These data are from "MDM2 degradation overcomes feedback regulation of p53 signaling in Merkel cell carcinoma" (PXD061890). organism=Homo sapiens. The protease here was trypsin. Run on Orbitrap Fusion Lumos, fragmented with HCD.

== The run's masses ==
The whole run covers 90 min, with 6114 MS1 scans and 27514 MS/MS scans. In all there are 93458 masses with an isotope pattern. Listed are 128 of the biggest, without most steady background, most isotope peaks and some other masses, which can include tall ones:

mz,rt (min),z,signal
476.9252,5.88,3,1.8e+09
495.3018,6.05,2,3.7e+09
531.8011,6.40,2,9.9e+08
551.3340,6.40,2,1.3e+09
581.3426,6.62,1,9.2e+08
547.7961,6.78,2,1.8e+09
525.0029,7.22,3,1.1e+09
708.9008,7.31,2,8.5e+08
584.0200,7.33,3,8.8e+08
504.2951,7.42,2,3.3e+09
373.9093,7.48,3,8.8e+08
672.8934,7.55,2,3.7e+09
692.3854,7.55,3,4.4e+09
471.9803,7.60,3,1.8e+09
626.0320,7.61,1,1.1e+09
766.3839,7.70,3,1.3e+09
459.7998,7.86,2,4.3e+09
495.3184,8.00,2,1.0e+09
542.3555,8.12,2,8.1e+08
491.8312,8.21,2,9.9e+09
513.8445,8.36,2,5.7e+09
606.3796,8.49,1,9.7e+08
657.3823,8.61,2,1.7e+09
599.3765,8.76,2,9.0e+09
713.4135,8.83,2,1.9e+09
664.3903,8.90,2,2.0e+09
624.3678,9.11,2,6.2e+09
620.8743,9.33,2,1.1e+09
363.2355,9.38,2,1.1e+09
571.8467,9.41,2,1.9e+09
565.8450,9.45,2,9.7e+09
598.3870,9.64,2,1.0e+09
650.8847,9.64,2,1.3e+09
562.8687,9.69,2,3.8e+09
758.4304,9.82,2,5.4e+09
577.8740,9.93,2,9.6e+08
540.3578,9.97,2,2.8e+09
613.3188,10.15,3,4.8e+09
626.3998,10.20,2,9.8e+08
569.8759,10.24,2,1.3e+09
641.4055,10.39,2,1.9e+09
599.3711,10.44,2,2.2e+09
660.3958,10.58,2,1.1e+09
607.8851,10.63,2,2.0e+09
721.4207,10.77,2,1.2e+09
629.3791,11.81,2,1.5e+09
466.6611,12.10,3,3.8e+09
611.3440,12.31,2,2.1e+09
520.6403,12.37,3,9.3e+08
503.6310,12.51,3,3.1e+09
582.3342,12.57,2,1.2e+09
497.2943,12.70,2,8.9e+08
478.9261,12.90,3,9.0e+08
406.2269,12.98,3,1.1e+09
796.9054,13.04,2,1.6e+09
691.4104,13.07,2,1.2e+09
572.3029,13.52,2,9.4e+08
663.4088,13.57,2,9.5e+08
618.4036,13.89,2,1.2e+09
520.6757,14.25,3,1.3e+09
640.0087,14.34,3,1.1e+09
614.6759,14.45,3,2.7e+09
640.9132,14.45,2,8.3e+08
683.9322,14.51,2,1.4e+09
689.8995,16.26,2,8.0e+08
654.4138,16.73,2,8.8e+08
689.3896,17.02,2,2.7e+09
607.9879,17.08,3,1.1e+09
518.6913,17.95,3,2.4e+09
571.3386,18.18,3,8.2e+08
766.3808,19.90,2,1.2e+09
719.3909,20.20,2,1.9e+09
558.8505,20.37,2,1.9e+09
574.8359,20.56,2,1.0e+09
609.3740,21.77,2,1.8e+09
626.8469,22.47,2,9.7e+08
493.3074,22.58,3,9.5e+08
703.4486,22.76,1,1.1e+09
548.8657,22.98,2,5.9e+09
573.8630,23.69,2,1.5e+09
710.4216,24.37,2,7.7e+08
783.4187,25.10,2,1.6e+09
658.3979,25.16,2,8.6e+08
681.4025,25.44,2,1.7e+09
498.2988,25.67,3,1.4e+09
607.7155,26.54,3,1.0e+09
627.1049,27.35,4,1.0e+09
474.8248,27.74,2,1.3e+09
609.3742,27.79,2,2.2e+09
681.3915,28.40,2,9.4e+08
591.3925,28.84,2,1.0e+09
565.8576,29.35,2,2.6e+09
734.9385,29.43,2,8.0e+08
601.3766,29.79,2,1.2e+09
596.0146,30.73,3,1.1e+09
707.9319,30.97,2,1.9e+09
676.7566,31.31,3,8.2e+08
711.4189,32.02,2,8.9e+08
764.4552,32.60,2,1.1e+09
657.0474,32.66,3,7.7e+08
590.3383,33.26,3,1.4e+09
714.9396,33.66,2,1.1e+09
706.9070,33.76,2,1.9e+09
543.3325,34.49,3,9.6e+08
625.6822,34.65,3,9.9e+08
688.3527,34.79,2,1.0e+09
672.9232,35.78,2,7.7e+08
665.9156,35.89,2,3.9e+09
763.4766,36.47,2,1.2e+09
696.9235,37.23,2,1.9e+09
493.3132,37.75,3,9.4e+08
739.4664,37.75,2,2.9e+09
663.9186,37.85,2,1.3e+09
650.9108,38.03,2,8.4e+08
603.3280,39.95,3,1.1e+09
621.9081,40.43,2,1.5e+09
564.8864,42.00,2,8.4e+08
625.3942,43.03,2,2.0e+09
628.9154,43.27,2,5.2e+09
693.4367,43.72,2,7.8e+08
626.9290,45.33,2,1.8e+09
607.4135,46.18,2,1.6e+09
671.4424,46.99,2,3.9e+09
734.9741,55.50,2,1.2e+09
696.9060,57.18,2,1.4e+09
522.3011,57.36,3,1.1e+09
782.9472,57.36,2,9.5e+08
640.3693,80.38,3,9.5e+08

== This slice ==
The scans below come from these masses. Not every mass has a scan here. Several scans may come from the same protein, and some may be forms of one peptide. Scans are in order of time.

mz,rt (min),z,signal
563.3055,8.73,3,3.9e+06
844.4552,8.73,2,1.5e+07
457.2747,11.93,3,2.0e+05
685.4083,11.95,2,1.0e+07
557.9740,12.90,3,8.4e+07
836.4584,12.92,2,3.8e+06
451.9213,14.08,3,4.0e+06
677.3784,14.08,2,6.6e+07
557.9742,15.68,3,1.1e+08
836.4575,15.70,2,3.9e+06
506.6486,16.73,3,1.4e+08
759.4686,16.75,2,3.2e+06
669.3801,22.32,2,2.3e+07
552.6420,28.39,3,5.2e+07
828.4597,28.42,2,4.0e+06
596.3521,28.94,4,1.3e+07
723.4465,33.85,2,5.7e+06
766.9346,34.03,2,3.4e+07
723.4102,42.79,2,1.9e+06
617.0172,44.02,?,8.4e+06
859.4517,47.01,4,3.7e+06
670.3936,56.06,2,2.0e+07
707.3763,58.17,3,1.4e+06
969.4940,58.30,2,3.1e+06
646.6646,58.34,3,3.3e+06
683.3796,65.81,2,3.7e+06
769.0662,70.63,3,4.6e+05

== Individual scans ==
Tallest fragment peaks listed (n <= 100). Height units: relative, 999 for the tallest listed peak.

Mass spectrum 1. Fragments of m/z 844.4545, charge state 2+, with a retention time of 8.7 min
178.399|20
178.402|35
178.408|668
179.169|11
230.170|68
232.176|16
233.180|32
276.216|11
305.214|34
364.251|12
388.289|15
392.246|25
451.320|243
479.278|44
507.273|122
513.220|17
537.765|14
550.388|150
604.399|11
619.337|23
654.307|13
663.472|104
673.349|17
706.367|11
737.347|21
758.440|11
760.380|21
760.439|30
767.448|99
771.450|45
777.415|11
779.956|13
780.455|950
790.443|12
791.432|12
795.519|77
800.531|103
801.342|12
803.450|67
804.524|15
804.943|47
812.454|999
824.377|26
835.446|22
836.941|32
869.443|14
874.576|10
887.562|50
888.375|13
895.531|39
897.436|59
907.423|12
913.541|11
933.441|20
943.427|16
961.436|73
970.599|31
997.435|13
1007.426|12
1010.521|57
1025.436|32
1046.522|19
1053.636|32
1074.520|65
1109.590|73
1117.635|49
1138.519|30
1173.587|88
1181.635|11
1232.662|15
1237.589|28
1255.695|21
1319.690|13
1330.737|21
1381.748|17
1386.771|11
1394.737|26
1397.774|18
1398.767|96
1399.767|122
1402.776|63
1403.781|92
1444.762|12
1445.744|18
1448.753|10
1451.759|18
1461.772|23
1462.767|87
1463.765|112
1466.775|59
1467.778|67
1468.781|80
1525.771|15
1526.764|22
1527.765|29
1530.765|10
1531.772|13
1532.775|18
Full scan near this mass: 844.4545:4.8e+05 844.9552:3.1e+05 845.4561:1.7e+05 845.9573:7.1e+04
Labelled peaks:
451.320: y1 +K[TMTpro]
550.388: y2 +V
663.472: y3 +L
800.531: y4 +H
887.562: y5 +S
1181.635: y7 +M[Oxidation]M[Oxidation]
392.246: b1 +[TMTpro]-S
507.273: b2 +D
654.307: b3 +M[Oxidation]
801.342: b4 +M[Oxidation]
888.375: b5 +S
1025.436: b6 +H
513.220: b6++
1138.519: b7 +L
1237.589: b8 +V
970.599: y6-CH4SO
1117.635: y7-CH4SO
1232.662: y8-CH4SO
737.347: b4-CH4SO
824.377: b5-CH4SO
961.436: b6-CH4SO
1007.426: b6-H2O
1074.520: b7-CH4SO
1173.587: b8-CH4SO
364.251: a1
479.278: a2
997.435: a6
812.454: parent-CH4SO++
835.446: parent-H2O++
305.214: tag ion
Call: [TMTpro]-SDM[Oxidation]M[Oxidation]SHLVK[TMTpro] (confidence 0.99)

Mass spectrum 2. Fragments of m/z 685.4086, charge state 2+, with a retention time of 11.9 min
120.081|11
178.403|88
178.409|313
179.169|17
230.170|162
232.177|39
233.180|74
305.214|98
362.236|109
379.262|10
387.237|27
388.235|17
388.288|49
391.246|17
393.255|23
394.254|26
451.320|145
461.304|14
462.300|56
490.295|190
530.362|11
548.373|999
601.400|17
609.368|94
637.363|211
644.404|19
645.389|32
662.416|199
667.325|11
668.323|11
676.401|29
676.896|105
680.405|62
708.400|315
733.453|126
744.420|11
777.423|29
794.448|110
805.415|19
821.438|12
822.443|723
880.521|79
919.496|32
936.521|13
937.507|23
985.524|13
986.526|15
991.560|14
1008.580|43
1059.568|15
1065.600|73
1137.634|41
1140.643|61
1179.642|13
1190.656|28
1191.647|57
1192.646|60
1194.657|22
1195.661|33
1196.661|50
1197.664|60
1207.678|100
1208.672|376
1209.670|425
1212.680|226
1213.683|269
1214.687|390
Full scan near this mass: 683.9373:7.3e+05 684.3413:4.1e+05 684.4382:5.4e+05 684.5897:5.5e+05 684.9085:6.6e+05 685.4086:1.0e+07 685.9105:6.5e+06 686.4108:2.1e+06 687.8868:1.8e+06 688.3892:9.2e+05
Labelled peaks:
451.320: y1 +K[TMTpro]
548.373: y2 +P
662.416: y3 +N
733.453: y4 +A
880.521: y5 +F
1008.580: y6 +Q
362.236: b1 +[TMTpro]-G
490.295: b2 +Q
637.363: b3 +F
708.400: b4 +A
822.443: b5 +N
919.496: b6 +P
530.362: y2-H2O
644.404: y3-H2O
645.389: y3-NH3
991.560: y6-NH3
805.415: b5-NH3
462.300: a2
609.368: a3
680.405: a4
794.448: a5
676.401: parent-H2O++
676.896: parent-NH3++
120.081: immonium F
305.214: tag ion
Call: [TMTpro]-GQFANPK[TMTpro] (confidence 0.99)

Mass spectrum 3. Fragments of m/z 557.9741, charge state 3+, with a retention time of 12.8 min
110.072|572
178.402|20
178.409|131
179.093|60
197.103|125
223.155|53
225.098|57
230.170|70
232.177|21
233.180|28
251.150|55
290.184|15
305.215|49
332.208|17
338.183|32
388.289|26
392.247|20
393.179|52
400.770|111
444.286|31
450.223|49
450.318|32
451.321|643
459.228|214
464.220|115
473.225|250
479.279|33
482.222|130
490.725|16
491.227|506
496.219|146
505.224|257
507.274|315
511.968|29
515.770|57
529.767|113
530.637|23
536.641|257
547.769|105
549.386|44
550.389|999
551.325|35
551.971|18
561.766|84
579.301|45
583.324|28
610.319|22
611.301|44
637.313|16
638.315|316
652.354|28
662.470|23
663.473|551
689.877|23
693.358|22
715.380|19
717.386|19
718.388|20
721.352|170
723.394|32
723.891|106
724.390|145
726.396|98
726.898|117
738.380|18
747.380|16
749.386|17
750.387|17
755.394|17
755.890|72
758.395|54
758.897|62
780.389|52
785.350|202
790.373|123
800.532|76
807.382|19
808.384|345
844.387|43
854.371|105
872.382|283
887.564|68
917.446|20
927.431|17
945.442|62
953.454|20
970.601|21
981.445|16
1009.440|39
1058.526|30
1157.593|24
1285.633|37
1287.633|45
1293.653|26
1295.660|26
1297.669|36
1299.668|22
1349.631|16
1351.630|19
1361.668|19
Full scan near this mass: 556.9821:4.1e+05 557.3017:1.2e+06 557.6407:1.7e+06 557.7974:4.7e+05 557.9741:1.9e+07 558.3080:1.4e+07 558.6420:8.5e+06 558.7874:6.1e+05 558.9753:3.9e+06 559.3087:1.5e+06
Against scan 1, the neutral mass is about 15.99 Da lighter. Shared peaks include that scan's b1, b2, y1, y2, y3, y4 and y5. Shifted by that mass, divided by the ion's charge: that scan's b3 to 638.315, b4 to 785.350, b5 to 872.382, b6 to 1009.440, b6++ to 505.224.
Labelled peaks:
451.321: y1 +K[TMTpro]
550.389: y2 +V
663.473: y3 +L
800.532: y4 +H
400.770: y4++
887.564: y5 +S
444.286: y5++
583.324: y7++ +MM[Oxidation]
392.247: b1 +[TMTpro]-S
507.274: b2 +D
638.315: b3 +M
785.350: b4 +M[Oxidation]
872.382: b5 +S
1009.440: b6 +H
505.224: b6++
561.766: b7++ +L
611.301: b8++ +V
970.601: y6-CH4SO
551.325: y7-CH4SO++
721.352: b4-CH4SO
808.384: b5-CH4SO
854.371: b5-H2O
945.442: b6-CH4SO
496.219: b6-H2O++
1058.526: b7-CH4SO
1157.593: b8-CH4SO
479.279: a2
610.319: a3
844.387: a5
981.445: a6
536.641: parent-CH4SO+++
551.971: parent-H2O+++
197.103: int(SH-CO)
223.155: int(HL-CO)
225.098: int(SH)
251.150: int(HL)
338.183: int(SHL)
110.072: immonium H
305.215: tag ion
Call: [TMTpro]-SDMM[Oxidation]SHLVK[TMTpro] (confidence 0.99)

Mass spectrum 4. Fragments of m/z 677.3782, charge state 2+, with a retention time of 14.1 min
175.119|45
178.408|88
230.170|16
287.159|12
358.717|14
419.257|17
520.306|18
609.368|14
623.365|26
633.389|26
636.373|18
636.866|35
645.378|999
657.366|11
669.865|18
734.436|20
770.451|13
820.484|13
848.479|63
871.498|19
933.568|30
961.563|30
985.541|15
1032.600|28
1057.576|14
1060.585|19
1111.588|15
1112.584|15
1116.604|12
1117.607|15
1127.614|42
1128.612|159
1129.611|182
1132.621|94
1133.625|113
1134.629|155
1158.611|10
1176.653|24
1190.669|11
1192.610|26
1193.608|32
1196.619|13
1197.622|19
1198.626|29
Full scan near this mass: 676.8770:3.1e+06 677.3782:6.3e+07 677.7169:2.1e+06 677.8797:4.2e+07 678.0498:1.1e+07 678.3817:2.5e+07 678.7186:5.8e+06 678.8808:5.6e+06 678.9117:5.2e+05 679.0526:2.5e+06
Labelled peaks:
175.119: y1 +R
419.257: b1 +[TMTpro]-N
520.306: b2 +T
633.389: b3 +L
734.436: b4 +T
848.479: b5 +N
961.563: b6 +I
1032.600: b7 +A
657.366: y6-CH4SO
770.451: y7-CH4SO
871.498: y8-CH4SO
820.484: a5
933.568: a6
645.378: parent-CH4SO++
Call: [TMTpro]-NTLTNIAM[Oxidation]R (confidence 0.90)

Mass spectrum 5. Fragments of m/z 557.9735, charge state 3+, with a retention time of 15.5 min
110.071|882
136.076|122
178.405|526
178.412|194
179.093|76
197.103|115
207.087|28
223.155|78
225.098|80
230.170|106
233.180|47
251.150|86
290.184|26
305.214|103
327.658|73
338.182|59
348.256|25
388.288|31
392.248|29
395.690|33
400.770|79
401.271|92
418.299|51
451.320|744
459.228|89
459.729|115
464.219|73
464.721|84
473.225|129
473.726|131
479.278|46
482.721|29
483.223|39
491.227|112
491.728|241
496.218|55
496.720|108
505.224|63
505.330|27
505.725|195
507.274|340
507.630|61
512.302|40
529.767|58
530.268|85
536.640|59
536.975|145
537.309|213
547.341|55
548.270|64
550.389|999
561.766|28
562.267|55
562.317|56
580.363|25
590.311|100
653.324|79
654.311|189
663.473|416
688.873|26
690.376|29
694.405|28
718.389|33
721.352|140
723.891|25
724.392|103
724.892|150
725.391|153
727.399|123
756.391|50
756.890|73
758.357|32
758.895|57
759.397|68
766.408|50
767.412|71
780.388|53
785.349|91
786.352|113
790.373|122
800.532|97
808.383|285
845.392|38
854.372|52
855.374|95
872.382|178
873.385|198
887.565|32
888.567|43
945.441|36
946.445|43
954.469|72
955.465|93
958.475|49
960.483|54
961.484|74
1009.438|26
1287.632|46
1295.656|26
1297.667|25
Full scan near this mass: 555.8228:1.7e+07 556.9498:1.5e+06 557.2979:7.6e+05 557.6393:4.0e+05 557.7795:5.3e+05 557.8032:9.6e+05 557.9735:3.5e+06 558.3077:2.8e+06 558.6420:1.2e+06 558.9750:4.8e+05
Same precursor as scan 3, but 3 min later. A modification may sit on another residue here, which would move the fragments between the two sites. Shared peaks include that scan's b6++, b7++, y1, y2, y3, y4, y4++ and y5.
Labelled peaks:
451.320: y1 +K[TMTpro]
550.389: y2 +V
663.473: y3 +L
800.532: y4 +H
400.770: y4++
887.565: y5 +S
392.248: b1 +[TMTpro]-S
507.274: b2 +D
654.311: b3 +M[Oxidation]
785.349: b4 +M
872.382: b5 +S
1009.438: b6 +H
505.224: b6++
561.766: b7++ +L
590.311: b3-CH4SO
721.352: b4-CH4SO
808.383: b5-CH4SO
854.372: b5-H2O
945.441: b6-CH4SO
496.218: b6-H2O++
479.278: a2
536.640: parent-CH4SO+++
338.182: int(SHL)
110.071: immonium H
305.214: tag ion
873.385: b5 iso1
Call: [TMTpro]-SDM[Oxidation]MSHLVK[TMTpro] (confidence 0.99)

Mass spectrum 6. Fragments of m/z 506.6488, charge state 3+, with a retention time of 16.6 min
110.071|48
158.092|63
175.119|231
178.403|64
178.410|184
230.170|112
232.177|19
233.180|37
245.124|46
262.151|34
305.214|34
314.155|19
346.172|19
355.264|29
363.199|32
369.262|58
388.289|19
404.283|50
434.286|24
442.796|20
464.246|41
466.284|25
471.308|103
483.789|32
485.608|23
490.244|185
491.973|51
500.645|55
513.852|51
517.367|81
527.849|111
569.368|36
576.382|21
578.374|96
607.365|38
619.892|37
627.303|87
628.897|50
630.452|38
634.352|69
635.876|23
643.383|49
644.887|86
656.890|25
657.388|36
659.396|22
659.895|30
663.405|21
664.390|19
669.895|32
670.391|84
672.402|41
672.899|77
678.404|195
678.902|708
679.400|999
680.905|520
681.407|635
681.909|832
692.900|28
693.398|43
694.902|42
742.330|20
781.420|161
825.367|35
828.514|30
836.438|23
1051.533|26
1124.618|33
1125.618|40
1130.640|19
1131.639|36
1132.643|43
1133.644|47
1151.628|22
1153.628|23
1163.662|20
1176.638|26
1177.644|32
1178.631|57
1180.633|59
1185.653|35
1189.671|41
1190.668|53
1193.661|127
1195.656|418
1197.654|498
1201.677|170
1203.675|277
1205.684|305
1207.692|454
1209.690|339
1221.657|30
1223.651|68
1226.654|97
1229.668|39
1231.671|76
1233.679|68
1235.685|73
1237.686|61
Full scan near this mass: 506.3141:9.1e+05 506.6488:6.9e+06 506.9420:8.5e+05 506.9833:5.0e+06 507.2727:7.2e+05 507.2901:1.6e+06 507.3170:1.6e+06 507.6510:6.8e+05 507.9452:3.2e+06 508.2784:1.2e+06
Labelled peaks:
175.119: y1 +R
262.151: y2 +S
363.199: y3 +T
464.246: y4 +T
634.352: y6 +GL
781.420: y7 +F
369.262: b1++ +[TMTpro]-K[TMTpro]
442.796: b2++ +F
471.308: b3++ +G
527.849: b4++ +L
578.374: b5++ +T
628.897: b6++ +T
158.092: y1-NH3
245.124: y2-NH3
346.172: y3-NH3
434.286: b2-NH3++
569.368: b5-H2O++
619.892: b6-H2O++
663.405: b7-H2O++
500.645: parent-H2O+++
305.214: tag ion
Call: [TMTpro]-K[TMTpro]FGLTTSR (confidence 0.90)

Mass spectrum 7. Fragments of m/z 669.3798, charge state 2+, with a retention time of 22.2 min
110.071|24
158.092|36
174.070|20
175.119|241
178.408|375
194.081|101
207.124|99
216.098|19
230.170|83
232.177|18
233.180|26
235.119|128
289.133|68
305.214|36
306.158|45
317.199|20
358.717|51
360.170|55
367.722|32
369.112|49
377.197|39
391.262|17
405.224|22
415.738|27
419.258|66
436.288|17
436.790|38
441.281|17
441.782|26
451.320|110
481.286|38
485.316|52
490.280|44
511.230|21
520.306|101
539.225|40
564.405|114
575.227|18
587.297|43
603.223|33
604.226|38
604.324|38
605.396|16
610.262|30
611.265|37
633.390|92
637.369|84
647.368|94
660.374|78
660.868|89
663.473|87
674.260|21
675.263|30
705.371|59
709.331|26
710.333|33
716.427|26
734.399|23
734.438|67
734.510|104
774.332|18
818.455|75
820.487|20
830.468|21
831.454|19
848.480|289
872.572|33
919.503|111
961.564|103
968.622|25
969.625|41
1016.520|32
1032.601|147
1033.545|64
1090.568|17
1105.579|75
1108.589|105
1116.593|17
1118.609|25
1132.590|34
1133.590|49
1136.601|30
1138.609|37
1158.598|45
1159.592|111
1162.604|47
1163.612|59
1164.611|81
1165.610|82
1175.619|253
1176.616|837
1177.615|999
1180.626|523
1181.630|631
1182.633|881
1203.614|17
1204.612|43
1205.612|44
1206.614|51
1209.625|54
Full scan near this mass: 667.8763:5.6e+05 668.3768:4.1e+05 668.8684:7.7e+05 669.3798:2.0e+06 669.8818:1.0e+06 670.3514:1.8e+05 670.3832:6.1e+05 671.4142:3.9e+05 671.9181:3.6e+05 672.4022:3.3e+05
Relative to scan 4, the neutral mass is about 16.00 Da lighter. The peaks in common include that scan's b1, b2, b3, b4, b5, b6, b7 and y1.
Labelled peaks:
175.119: y1 +R
306.158: y2 +M
377.197: y3 +A
490.280: y4 +I
604.324: y5 +N
705.371: y6 +T
818.455: y7 +L
919.503: y8 +T
419.258: b1 +[TMTpro]-N
520.306: b2 +T
633.390: b3 +L
734.438: b4 +T
848.480: b5 +N
961.564: b6 +I
1032.601: b7 +A
158.092: y1-NH3
289.133: y2-NH3
360.170: y3-NH3
587.297: y5-NH3
716.427: b4-H2O
830.468: b5-H2O
831.454: b5-NH3
391.262: a1
605.396: a3
820.487: a5
660.374: parent-H2O++
660.868: parent-NH3++
305.214: tag ion
Call: [TMTpro]-NTLTNIAMR (confidence 0.99)

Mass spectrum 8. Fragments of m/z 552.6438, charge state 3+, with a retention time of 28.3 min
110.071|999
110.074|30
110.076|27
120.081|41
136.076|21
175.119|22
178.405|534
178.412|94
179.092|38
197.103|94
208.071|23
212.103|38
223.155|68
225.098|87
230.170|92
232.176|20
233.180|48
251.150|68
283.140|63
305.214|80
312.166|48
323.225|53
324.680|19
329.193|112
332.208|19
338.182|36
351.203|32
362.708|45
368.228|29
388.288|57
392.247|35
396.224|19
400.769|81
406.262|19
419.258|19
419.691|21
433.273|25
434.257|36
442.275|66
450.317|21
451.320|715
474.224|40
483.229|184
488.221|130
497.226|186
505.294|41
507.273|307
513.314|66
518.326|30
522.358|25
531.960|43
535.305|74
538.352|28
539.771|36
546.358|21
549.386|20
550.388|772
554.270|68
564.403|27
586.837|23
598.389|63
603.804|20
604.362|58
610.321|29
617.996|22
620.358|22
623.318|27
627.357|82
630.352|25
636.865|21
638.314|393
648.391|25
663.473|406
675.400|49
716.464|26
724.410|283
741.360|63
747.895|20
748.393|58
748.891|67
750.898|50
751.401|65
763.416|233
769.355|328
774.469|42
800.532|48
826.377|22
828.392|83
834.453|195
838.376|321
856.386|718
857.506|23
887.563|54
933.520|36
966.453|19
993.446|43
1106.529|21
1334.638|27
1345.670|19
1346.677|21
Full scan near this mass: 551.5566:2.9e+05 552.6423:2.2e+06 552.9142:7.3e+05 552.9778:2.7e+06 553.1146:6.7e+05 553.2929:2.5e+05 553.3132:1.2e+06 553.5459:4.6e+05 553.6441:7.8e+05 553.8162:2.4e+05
Against scan 5, the neutral mass is about 15.99 Da lighter. The peaks in common include that scan's b1, b2, y1, y2, y3, y4, y4++ and y5. Moved by the same mass, divided by the ion's charge: scan 5's b3 to 638.314, b4 to 769.355, b5 to 856.386, b6 to 993.446, b6++ to 497.226.
Labelled peaks:
451.320: y1 +K[TMTpro]
550.388: y2 +V
663.473: y3 +L
800.532: y4 +H
400.769: y4++
887.563: y5 +S
392.247: b1 +[TMTpro]-S
507.273: b2 +D
638.314: b3 +M
769.355: b4 +M
856.386: b5 +S
993.446: b6 +H
497.226: b6++
1106.529: b7 +L
838.376: b5-H2O
488.221: b6-H2O++
610.321: a3
741.360: a4
828.392: a5
197.103: int(SH-CO)
223.155: int(HL-CO)
225.098: int(SH)
251.150: int(HL)
338.182: int(SHL)
110.071: immonium H
305.214: tag ion
Call: [TMTpro]-SDMMSHLVK[TMTpro] (confidence 0.99)
Looks chimeric with: [TMTpro]-ETIDAVPNAIPGR, 3+, precursor 552.98. Ions: y1 175.119, y3 329.193, y4 442.275, y5 513.314, b2 535.305, y6 627.357, b3 648.391, y7 724.410, b4 763.416, b5 834.453, b6 933.520

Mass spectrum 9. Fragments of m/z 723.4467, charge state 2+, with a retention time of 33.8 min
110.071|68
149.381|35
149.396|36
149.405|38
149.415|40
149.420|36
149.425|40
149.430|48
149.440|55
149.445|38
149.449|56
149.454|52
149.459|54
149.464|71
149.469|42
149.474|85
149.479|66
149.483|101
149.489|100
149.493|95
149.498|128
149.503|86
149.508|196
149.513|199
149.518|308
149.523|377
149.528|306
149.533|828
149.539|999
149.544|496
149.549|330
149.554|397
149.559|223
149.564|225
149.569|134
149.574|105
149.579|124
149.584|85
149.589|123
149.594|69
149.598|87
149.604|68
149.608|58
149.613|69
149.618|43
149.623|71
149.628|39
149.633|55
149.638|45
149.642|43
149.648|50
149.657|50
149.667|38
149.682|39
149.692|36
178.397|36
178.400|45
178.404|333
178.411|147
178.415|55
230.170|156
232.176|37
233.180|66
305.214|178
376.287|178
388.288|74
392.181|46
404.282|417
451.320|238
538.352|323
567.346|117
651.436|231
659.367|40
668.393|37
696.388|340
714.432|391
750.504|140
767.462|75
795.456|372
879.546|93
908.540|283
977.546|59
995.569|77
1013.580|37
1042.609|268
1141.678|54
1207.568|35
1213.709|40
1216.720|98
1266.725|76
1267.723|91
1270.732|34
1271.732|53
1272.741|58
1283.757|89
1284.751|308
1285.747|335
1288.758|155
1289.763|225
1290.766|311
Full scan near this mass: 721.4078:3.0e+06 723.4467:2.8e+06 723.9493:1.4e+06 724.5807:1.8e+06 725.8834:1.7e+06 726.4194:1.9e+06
Labelled peaks:
451.320: y1 +K[TMTpro]
538.352: y2 +S
651.436: y3 +I
750.504: y4 +V
879.546: y5 +E
1042.609: y6 +Y
404.282: b1 +[TMTpro]-V
567.346: b2 +Y
696.388: b3 +E
795.456: b4 +V
908.540: b5 +I
995.569: b6 +S
376.287: a1
668.393: a3
767.462: a4
392.181: int(YEV)
305.214: tag ion
Call: [TMTpro]-VYEVISK[TMTpro] (confidence 0.99)

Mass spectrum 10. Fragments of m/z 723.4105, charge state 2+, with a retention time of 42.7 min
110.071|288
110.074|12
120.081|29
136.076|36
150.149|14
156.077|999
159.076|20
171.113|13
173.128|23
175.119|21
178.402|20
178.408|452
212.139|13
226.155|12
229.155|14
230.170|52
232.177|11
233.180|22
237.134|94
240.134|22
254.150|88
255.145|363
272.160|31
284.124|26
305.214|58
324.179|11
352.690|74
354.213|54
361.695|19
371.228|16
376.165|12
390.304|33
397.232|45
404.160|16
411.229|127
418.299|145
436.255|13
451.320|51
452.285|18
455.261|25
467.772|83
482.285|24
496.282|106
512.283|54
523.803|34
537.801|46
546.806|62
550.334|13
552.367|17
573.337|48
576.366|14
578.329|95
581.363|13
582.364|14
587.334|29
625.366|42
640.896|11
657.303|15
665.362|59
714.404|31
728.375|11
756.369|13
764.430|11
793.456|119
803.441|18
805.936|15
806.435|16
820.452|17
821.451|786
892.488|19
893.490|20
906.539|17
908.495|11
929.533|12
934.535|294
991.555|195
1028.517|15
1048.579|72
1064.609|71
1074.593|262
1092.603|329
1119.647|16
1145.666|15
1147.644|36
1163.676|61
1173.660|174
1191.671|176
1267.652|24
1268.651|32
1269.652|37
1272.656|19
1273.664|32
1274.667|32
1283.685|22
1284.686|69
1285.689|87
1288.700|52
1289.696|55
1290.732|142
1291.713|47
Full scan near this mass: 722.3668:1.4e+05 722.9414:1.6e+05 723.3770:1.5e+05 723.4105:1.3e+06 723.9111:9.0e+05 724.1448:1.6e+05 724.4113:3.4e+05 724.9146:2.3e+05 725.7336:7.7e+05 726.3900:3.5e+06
Labelled peaks:
156.077: y1 +H
255.145: y2 +V
354.213: y3 +V
455.261: y4 +T
512.283: y5 +G
625.366: y6 +L
1028.517: y10
418.299: b1 +[TMTpro]-L
578.329: b2 +C[Carbamidomethyl]
665.362: b3 +S
821.451: b5 +GV
934.535: b6 +L
991.555: b7 +G
1092.603: b8 +T
1191.671: b9 +V
1290.732: b10 +V
237.134: y2-H2O
803.441: b5-H2O
1074.593: b8-H2O
1173.660: b9-H2O
390.304: a1
550.334: a2
793.456: a5
906.539: a6
1064.609: a8
1163.676: a9
714.404: parent-H2O++
159.076: int(GT)
171.113: int(LG)
254.150: int(LGT-H2O)
272.160: int(LGT)
371.228: int(VLGT)
404.160: int(C[Carbamidomethyl]SGV)
110.071: immonium H
305.214: tag ion
Call: [TMTpro]-LC[Carbamidomethyl]SGVLGTVVH (confidence 0.99)

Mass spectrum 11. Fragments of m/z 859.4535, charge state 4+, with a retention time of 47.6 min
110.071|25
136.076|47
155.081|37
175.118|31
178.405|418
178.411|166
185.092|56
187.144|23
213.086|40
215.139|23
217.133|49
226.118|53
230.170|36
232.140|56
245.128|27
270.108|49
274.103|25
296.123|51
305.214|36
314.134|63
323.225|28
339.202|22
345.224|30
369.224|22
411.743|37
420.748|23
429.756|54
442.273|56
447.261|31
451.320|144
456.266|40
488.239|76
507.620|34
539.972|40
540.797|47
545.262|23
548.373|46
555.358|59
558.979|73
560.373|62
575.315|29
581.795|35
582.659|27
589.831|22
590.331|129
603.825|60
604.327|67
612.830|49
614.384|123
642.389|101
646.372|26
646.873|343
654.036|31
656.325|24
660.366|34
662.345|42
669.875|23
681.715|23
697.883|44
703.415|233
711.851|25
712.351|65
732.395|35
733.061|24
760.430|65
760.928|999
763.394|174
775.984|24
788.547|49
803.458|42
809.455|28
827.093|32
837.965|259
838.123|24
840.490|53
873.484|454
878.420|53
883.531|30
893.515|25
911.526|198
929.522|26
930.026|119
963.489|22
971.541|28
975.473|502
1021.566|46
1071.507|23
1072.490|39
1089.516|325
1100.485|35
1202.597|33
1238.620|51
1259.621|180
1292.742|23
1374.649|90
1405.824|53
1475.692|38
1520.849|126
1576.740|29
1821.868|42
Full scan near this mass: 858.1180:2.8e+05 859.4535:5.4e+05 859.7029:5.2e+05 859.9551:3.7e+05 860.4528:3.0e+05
Labelled peaks:
175.118: y1 +R
232.140: y2 +G
345.224: y3 +I
575.315: y5 +TE
662.345: y6 +S
763.394: y7 +T
878.420: y8 +D
975.473: y9 +P
488.239: y9++
1089.516: y10 +N
545.262: y10++
1202.597: y11 +I
1259.621: y12 +G
1374.649: y13 +N[Deamidated]
1475.692: y14 +T
1576.740: y15 +T
442.273: b1 +[TMTpro]-H
540.797: b7++
590.331: b8++ +V
1292.742: b9 +L
646.873: b9++
1405.824: b10 +I
703.415: b10++
1520.849: b11 +D
760.928: b11++
507.620: b11+++
809.455: b12++ +P
539.972: b12+++
837.965: b13++ +G
558.979: b13+++
873.484: b14++ +A
582.659: b14+++
930.026: b15++ +L
654.036: b16+++ +T
1071.507: y10-H2O
1072.490: y10-NH3
971.541: b16-H2O++
155.081: int(PG)
185.092: int(DP-CO)
187.144: int(LT-CO)
213.086: int(DP)
215.139: int(LT)
226.118: int(PGA)
270.108: int(DPG)
274.103: int(TN[Deamidated]G)
296.123: int(PDT-H2O)
314.134: int(PDT)
339.202: int(PGAL)
110.071: immonium H
305.214: tag ion
Call: [TMTpro]-HRPGAQEVLIDPGALTTN[Deamidated]GINPDTSTEIGR (confidence 0.99)

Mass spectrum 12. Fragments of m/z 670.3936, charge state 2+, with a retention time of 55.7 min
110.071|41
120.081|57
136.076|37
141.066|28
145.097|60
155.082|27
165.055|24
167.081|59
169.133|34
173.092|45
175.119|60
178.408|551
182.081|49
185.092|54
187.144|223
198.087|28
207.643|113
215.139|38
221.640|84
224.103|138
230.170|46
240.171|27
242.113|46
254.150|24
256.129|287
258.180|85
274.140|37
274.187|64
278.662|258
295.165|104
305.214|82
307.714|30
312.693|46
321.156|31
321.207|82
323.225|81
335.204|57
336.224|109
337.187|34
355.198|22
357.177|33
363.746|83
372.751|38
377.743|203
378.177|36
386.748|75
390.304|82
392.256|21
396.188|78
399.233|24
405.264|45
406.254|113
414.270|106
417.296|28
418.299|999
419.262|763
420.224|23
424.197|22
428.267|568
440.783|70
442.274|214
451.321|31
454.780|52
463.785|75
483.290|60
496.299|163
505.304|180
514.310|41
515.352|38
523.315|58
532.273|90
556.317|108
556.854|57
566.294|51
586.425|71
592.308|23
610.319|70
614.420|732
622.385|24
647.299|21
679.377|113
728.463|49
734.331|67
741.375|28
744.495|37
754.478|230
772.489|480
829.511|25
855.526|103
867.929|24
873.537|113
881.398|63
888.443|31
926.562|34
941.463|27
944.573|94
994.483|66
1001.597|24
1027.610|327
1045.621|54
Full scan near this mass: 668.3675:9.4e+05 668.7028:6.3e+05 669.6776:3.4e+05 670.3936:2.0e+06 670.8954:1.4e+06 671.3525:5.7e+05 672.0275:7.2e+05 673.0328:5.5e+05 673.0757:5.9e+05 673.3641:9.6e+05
Labelled peaks:
182.081: y1 +Y
295.165: y2 +L
418.299: b1 +[TMTpro]-L
515.352: b2 +P
614.420: b3 +V
772.489: b5 +GT
873.537: b6 +T
944.573: b7 +A
1045.621: b8 +T
754.478: b5-H2O
855.526: b6-H2O
926.562: b7-H2O
1027.610: b8-H2O
390.304: a1
586.425: a3
744.495: a5
254.150: int(PVG)
256.129: int(TTA-H2O)
274.140: int(TTA)
355.198: int(PVGT)
136.076: immonium Y
305.214: tag ion
Call: [TMTpro]-LPVGTTATLY (confidence 0.99)

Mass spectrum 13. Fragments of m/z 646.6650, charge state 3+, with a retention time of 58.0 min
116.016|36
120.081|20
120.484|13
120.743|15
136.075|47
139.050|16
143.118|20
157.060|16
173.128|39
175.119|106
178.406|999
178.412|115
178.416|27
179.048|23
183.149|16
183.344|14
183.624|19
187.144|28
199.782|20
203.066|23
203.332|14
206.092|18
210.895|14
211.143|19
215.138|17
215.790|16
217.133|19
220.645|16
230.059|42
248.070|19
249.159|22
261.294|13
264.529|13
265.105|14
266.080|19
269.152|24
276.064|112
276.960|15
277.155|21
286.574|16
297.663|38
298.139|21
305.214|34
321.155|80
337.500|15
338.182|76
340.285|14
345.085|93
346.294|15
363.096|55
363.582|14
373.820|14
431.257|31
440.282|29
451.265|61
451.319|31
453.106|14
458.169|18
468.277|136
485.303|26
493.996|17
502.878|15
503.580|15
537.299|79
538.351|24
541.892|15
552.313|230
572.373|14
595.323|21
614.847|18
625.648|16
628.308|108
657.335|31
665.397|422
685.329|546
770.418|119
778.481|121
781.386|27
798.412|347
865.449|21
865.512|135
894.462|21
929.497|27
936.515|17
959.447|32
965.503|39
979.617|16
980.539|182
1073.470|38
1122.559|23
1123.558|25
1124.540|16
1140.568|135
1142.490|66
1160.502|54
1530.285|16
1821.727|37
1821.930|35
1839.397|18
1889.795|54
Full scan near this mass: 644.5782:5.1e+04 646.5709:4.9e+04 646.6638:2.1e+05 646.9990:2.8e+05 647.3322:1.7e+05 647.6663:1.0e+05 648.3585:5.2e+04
Labelled peaks:
175.119: y1 +R
338.182: y2 +Y
451.265: y3 +I
552.313: y4 +T
665.397: y5 +I
778.481: y6 +I
865.512: y7 +S
980.539: y8 +D
1140.568: y9 +C[Carbamidomethyl]
468.277: b1 +[TMTpro]-Y
628.308: b2 +C[Carbamidomethyl]
685.329: b3 +G
798.412: b4 +L
1073.470: b6 +C[Carbamidomethyl]D
1160.502: b7 +S
321.155: y2-NH3
1122.559: y9-H2O
1142.490: b7-H2O
440.282: a1
657.335: a3
770.418: a4
187.144: int(IT-CO)
203.066: int(DS)
215.138: int(IT)
248.070: int(C[Carbamidomethyl]D-CO)
249.159: int(IY-CO)
276.064: int(C[Carbamidomethyl]D)
277.155: int(IY)
345.085: int(C[Carbamidomethyl]DS-H2O)
363.096: int(C[Carbamidomethyl]DS)
136.075: immonium Y
305.214: tag ion
1123.558: y9-H2O iso1
Call: [TMTpro]-YC[Carbamidomethyl]GLC[Carbamidomethyl]DSIITIYR (confidence 0.99)

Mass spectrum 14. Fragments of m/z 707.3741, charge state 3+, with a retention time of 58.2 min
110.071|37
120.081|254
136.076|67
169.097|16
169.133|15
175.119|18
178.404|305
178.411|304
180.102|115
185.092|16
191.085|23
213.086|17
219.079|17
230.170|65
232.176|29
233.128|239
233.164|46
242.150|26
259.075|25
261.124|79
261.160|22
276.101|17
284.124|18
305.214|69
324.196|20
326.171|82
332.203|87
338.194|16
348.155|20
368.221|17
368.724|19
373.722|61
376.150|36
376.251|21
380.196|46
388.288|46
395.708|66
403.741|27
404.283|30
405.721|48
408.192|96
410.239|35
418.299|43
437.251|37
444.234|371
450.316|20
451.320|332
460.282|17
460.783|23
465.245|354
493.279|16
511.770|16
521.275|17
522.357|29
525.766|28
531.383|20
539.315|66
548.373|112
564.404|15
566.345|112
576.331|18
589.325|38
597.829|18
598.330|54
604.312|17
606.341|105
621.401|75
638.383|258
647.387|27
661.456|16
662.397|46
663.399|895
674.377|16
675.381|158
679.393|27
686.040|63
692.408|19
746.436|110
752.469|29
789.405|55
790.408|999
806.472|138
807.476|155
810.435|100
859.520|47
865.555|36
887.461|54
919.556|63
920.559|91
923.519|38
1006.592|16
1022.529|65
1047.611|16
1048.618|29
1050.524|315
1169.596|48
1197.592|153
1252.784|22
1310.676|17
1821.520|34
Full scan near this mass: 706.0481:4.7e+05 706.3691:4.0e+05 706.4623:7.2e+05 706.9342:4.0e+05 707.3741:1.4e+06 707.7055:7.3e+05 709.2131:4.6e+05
Labelled peaks:
451.320: y1 +K[TMTpro]
566.345: y2 +D
663.399: y3 +P
332.203: y3++
810.435: y4 +M[Oxidation]
405.721: y4++
923.519: y5 +I
465.245: b1 +[TMTpro]-C[Carbamidomethyl]
675.381: b3 +PL
790.408: b4 +D
887.461: b5 +P
1050.524: b6 +Y
1197.592: b7 +F
1310.676: b8 +I
746.436: y4-CH4SO
373.722: y4-CH4SO++
859.520: y5-CH4SO
1006.592: y6-CH4SO
437.251: a1
647.387: a3
1022.529: a6
1169.596: a7
686.040: parent-CH4SO+++
185.092: int(DP-CO)
213.086: int(DP)
233.128: int(PY-CO)
233.164: int(FI-CO)
261.124: int(PY)
261.160: int(FI)
326.171: int(PLD)
376.150: int(DPY)
408.192: int(PYF)
521.275: int(PYFI)
120.081: immonium F
136.076: immonium Y
305.214: tag ion
Call: [TMTpro]-C[Carbamidomethyl]PLDPYFIM[Oxidation]PDK[TMTpro] (confidence 0.99)

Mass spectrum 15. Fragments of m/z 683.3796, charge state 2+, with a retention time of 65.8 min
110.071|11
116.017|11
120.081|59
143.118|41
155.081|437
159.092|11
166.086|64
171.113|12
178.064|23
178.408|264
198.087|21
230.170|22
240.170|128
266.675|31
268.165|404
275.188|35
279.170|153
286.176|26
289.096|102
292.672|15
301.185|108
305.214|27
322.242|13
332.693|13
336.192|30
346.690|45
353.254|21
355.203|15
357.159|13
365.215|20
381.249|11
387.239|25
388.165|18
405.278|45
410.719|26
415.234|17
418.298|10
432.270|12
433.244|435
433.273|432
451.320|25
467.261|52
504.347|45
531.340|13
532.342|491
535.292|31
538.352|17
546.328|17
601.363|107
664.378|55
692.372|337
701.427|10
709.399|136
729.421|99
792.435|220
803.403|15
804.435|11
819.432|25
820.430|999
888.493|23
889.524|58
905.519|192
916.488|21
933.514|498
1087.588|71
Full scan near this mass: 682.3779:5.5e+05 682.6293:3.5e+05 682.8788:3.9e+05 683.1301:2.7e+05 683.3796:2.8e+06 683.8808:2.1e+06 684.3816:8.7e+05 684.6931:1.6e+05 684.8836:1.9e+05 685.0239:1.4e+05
Labelled peaks:
166.086: y1 +F
279.170: y2 +L
336.192: y3 +G
433.244: y4 +P
546.328: y5 +L
433.273: b1 +[TMTpro]-Q
532.342: b2 +V
692.372: b3 +C[Carbamidomethyl]
820.430: b4 +Q
933.514: b5 +L
1087.588: b7 +PG
415.234: y4-H2O
803.403: b4-NH3
916.488: b5-NH3
405.278: a1
504.347: a2
664.378: a3
792.435: a4
905.519: a5
143.118: int(GL-CO)
155.081: int(PG)
171.113: int(GL)
268.165: int(LPG)
289.096: int(C[Carbamidomethyl]Q)
381.249: int(LPGL)
388.165: int(VC[Carbamidomethyl]Q)
120.081: immonium F
305.214: tag ion
Call: [TMTpro]-QVC[Carbamidomethyl]QLPGLF (confidence 0.99)

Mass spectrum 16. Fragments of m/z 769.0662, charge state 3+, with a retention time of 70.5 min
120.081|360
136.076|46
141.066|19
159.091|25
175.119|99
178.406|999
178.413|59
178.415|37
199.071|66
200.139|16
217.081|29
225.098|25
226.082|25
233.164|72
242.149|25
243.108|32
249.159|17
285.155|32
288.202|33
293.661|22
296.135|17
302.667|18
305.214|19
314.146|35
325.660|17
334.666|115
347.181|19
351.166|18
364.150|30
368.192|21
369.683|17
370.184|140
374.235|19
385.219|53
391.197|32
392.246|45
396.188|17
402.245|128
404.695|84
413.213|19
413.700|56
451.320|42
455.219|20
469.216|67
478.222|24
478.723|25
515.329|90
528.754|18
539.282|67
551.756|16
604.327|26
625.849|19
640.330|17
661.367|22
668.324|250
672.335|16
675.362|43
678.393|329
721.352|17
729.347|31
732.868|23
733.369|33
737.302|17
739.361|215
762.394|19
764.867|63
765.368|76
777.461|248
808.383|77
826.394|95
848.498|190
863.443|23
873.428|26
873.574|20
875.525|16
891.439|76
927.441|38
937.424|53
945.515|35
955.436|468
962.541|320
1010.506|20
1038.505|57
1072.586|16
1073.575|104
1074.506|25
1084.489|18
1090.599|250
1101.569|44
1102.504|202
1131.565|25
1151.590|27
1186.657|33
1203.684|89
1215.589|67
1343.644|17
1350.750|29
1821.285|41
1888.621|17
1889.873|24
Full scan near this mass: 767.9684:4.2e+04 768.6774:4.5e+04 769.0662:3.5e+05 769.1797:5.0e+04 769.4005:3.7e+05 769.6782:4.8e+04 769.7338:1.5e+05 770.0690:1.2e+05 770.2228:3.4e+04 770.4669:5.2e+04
Labelled peaks:
175.119: y1 +R
288.202: y2 +L
402.245: y3 +N
515.329: y4 +I
678.393: y5 +Y
777.461: y6 +V
848.498: y7 +A
962.541: y8 +N
1090.599: y9 +Q
1203.684: y10 +L
1350.750: y11 +F
392.246: b1 +[TMTpro]-S
539.282: b2 +M[Oxidation]
668.324: b3 +E
739.361: b4 +A
826.394: b5 +S
955.436: b6 +E
1102.504: b7 +F
1215.589: b8 +L
1343.644: b9 +Q
385.219: y3-NH3
661.367: y5-NH3
945.515: y8-NH3
1073.575: y9-NH3
1186.657: y10-NH3
604.327: b3-CH4SO
675.362: b4-CH4SO
721.352: b4-H2O
762.394: b5-CH4SO
808.383: b5-H2O
891.439: b6-CH4SO
937.424: b6-H2O
1038.505: b7-CH4SO
1084.489: b7-H2O
1151.590: b8-CH4SO
640.330: a3
927.441: a6
1074.506: a7
199.071: int(SE-H2O)
217.081: int(SE)
242.149: int(LQ)
243.108: int(QN)
285.155: int(NAV)
314.146: int(QNA)
364.150: int(SEF)
391.197: int(YIN)
413.213: int(QNAV)
120.081: immonium F
136.076: immonium Y
305.214: tag ion
Call: [TMTpro]-SM[Oxidation]EASEFLQNAVYINLR (confidence 0.99)

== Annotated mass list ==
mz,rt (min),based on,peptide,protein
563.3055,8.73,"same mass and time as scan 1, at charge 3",[TMTpro]-SDM[Oxidation]M[Oxidation]SHLVK[TMTpro],MCM5
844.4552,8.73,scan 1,[TMTpro]-SDM[Oxidation]M[Oxidation]SHLVK[TMTpro],MCM5
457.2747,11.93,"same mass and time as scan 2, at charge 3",[TMTpro]-GQFANPK[TMTpro],TRAPPC9
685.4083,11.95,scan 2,[TMTpro]-GQFANPK[TMTpro],TRAPPC9
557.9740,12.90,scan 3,[TMTpro]-SDMM[Oxidation]SHLVK[TMTpro],MCM5
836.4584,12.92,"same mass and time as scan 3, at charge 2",[TMTpro]-SDMM[Oxidation]SHLVK[TMTpro],MCM5
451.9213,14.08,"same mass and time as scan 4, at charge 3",[TMTpro]-NTLTNIAM[Oxidation]R,MCM5
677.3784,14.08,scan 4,[TMTpro]-NTLTNIAM[Oxidation]R,MCM5
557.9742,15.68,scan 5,[TMTpro]-SDM[Oxidation]MSHLVK[TMTpro],MCM5
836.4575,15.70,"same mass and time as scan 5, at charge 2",[TMTpro]-SDM[Oxidation]MSHLVK[TMTpro],MCM5
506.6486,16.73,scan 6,[TMTpro]-K[TMTpro]FGLTTSR,MCM5
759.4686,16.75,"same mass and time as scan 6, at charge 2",[TMTpro]-K[TMTpro]FGLTTSR,MCM5
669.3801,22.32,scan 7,[TMTpro]-NTLTNIAMR,MCM5
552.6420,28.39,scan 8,[TMTpro]-SDMMSHLVK[TMTpro],MCM5
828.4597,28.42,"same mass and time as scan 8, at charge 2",[TMTpro]-SDMMSHLVK[TMTpro],MCM5
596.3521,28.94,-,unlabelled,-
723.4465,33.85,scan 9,[TMTpro]-VYEVISK[TMTpro],MCM5
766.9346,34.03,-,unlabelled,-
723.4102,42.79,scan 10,[TMTpro]-LC[Carbamidomethyl]SGVLGTVVH,MTCH2
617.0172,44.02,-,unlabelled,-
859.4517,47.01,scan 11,[TMTpro]-HRPGAQEVLIDPGALTTN[Deamidated]GINPDTSTEIGR,TRAPPC9
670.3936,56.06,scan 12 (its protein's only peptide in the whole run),[TMTpro]-LPVGTTATLY,TECR (rests on one peptide)
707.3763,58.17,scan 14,[TMTpro]-C[Carbamidomethyl]PLDPYFIM[Oxidation]PDK[TMTpro],MCM5
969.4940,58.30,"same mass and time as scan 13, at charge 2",[TMTpro]-YC[Carbamidomethyl]GLC[Carbamidomethyl]DSIITIYR,MTCH2
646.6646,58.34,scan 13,[TMTpro]-YC[Carbamidomethyl]GLC[Carbamidomethyl]DSIITIYR,MTCH2
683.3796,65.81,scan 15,[TMTpro]-QVC[Carbamidomethyl]QLPGLF,MTCH2
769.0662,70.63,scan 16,[TMTpro]-SM[Oxidation]EASEFLQNAVYINLR,TRAPPC9

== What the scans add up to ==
- Scans 1, 3, 4, 5, 6, 7, 8, 9 and 14: 5 peptides of DNA replication licensing factor MCM5 (MCM5, P33992). These scans cover residues 142-150, 177-185, 207-218, 273-280 and 331-337 of its 734 residues.
- Scans 2, 11 and 16: 3 peptides of Trafficking protein particle complex subunit 9 (TRAPPC9, Q96Q05). These scans cover residues 284-313, 361-377 and 958-964 of its 1148 residues.
- Scans 10, 13 and 15: 3 peptides of Mitochondrial carrier homolog 2 (MTCH2, Q9Y6C9). These scans cover residues 47-55, 78-88 and 159-171 of its 303 residues.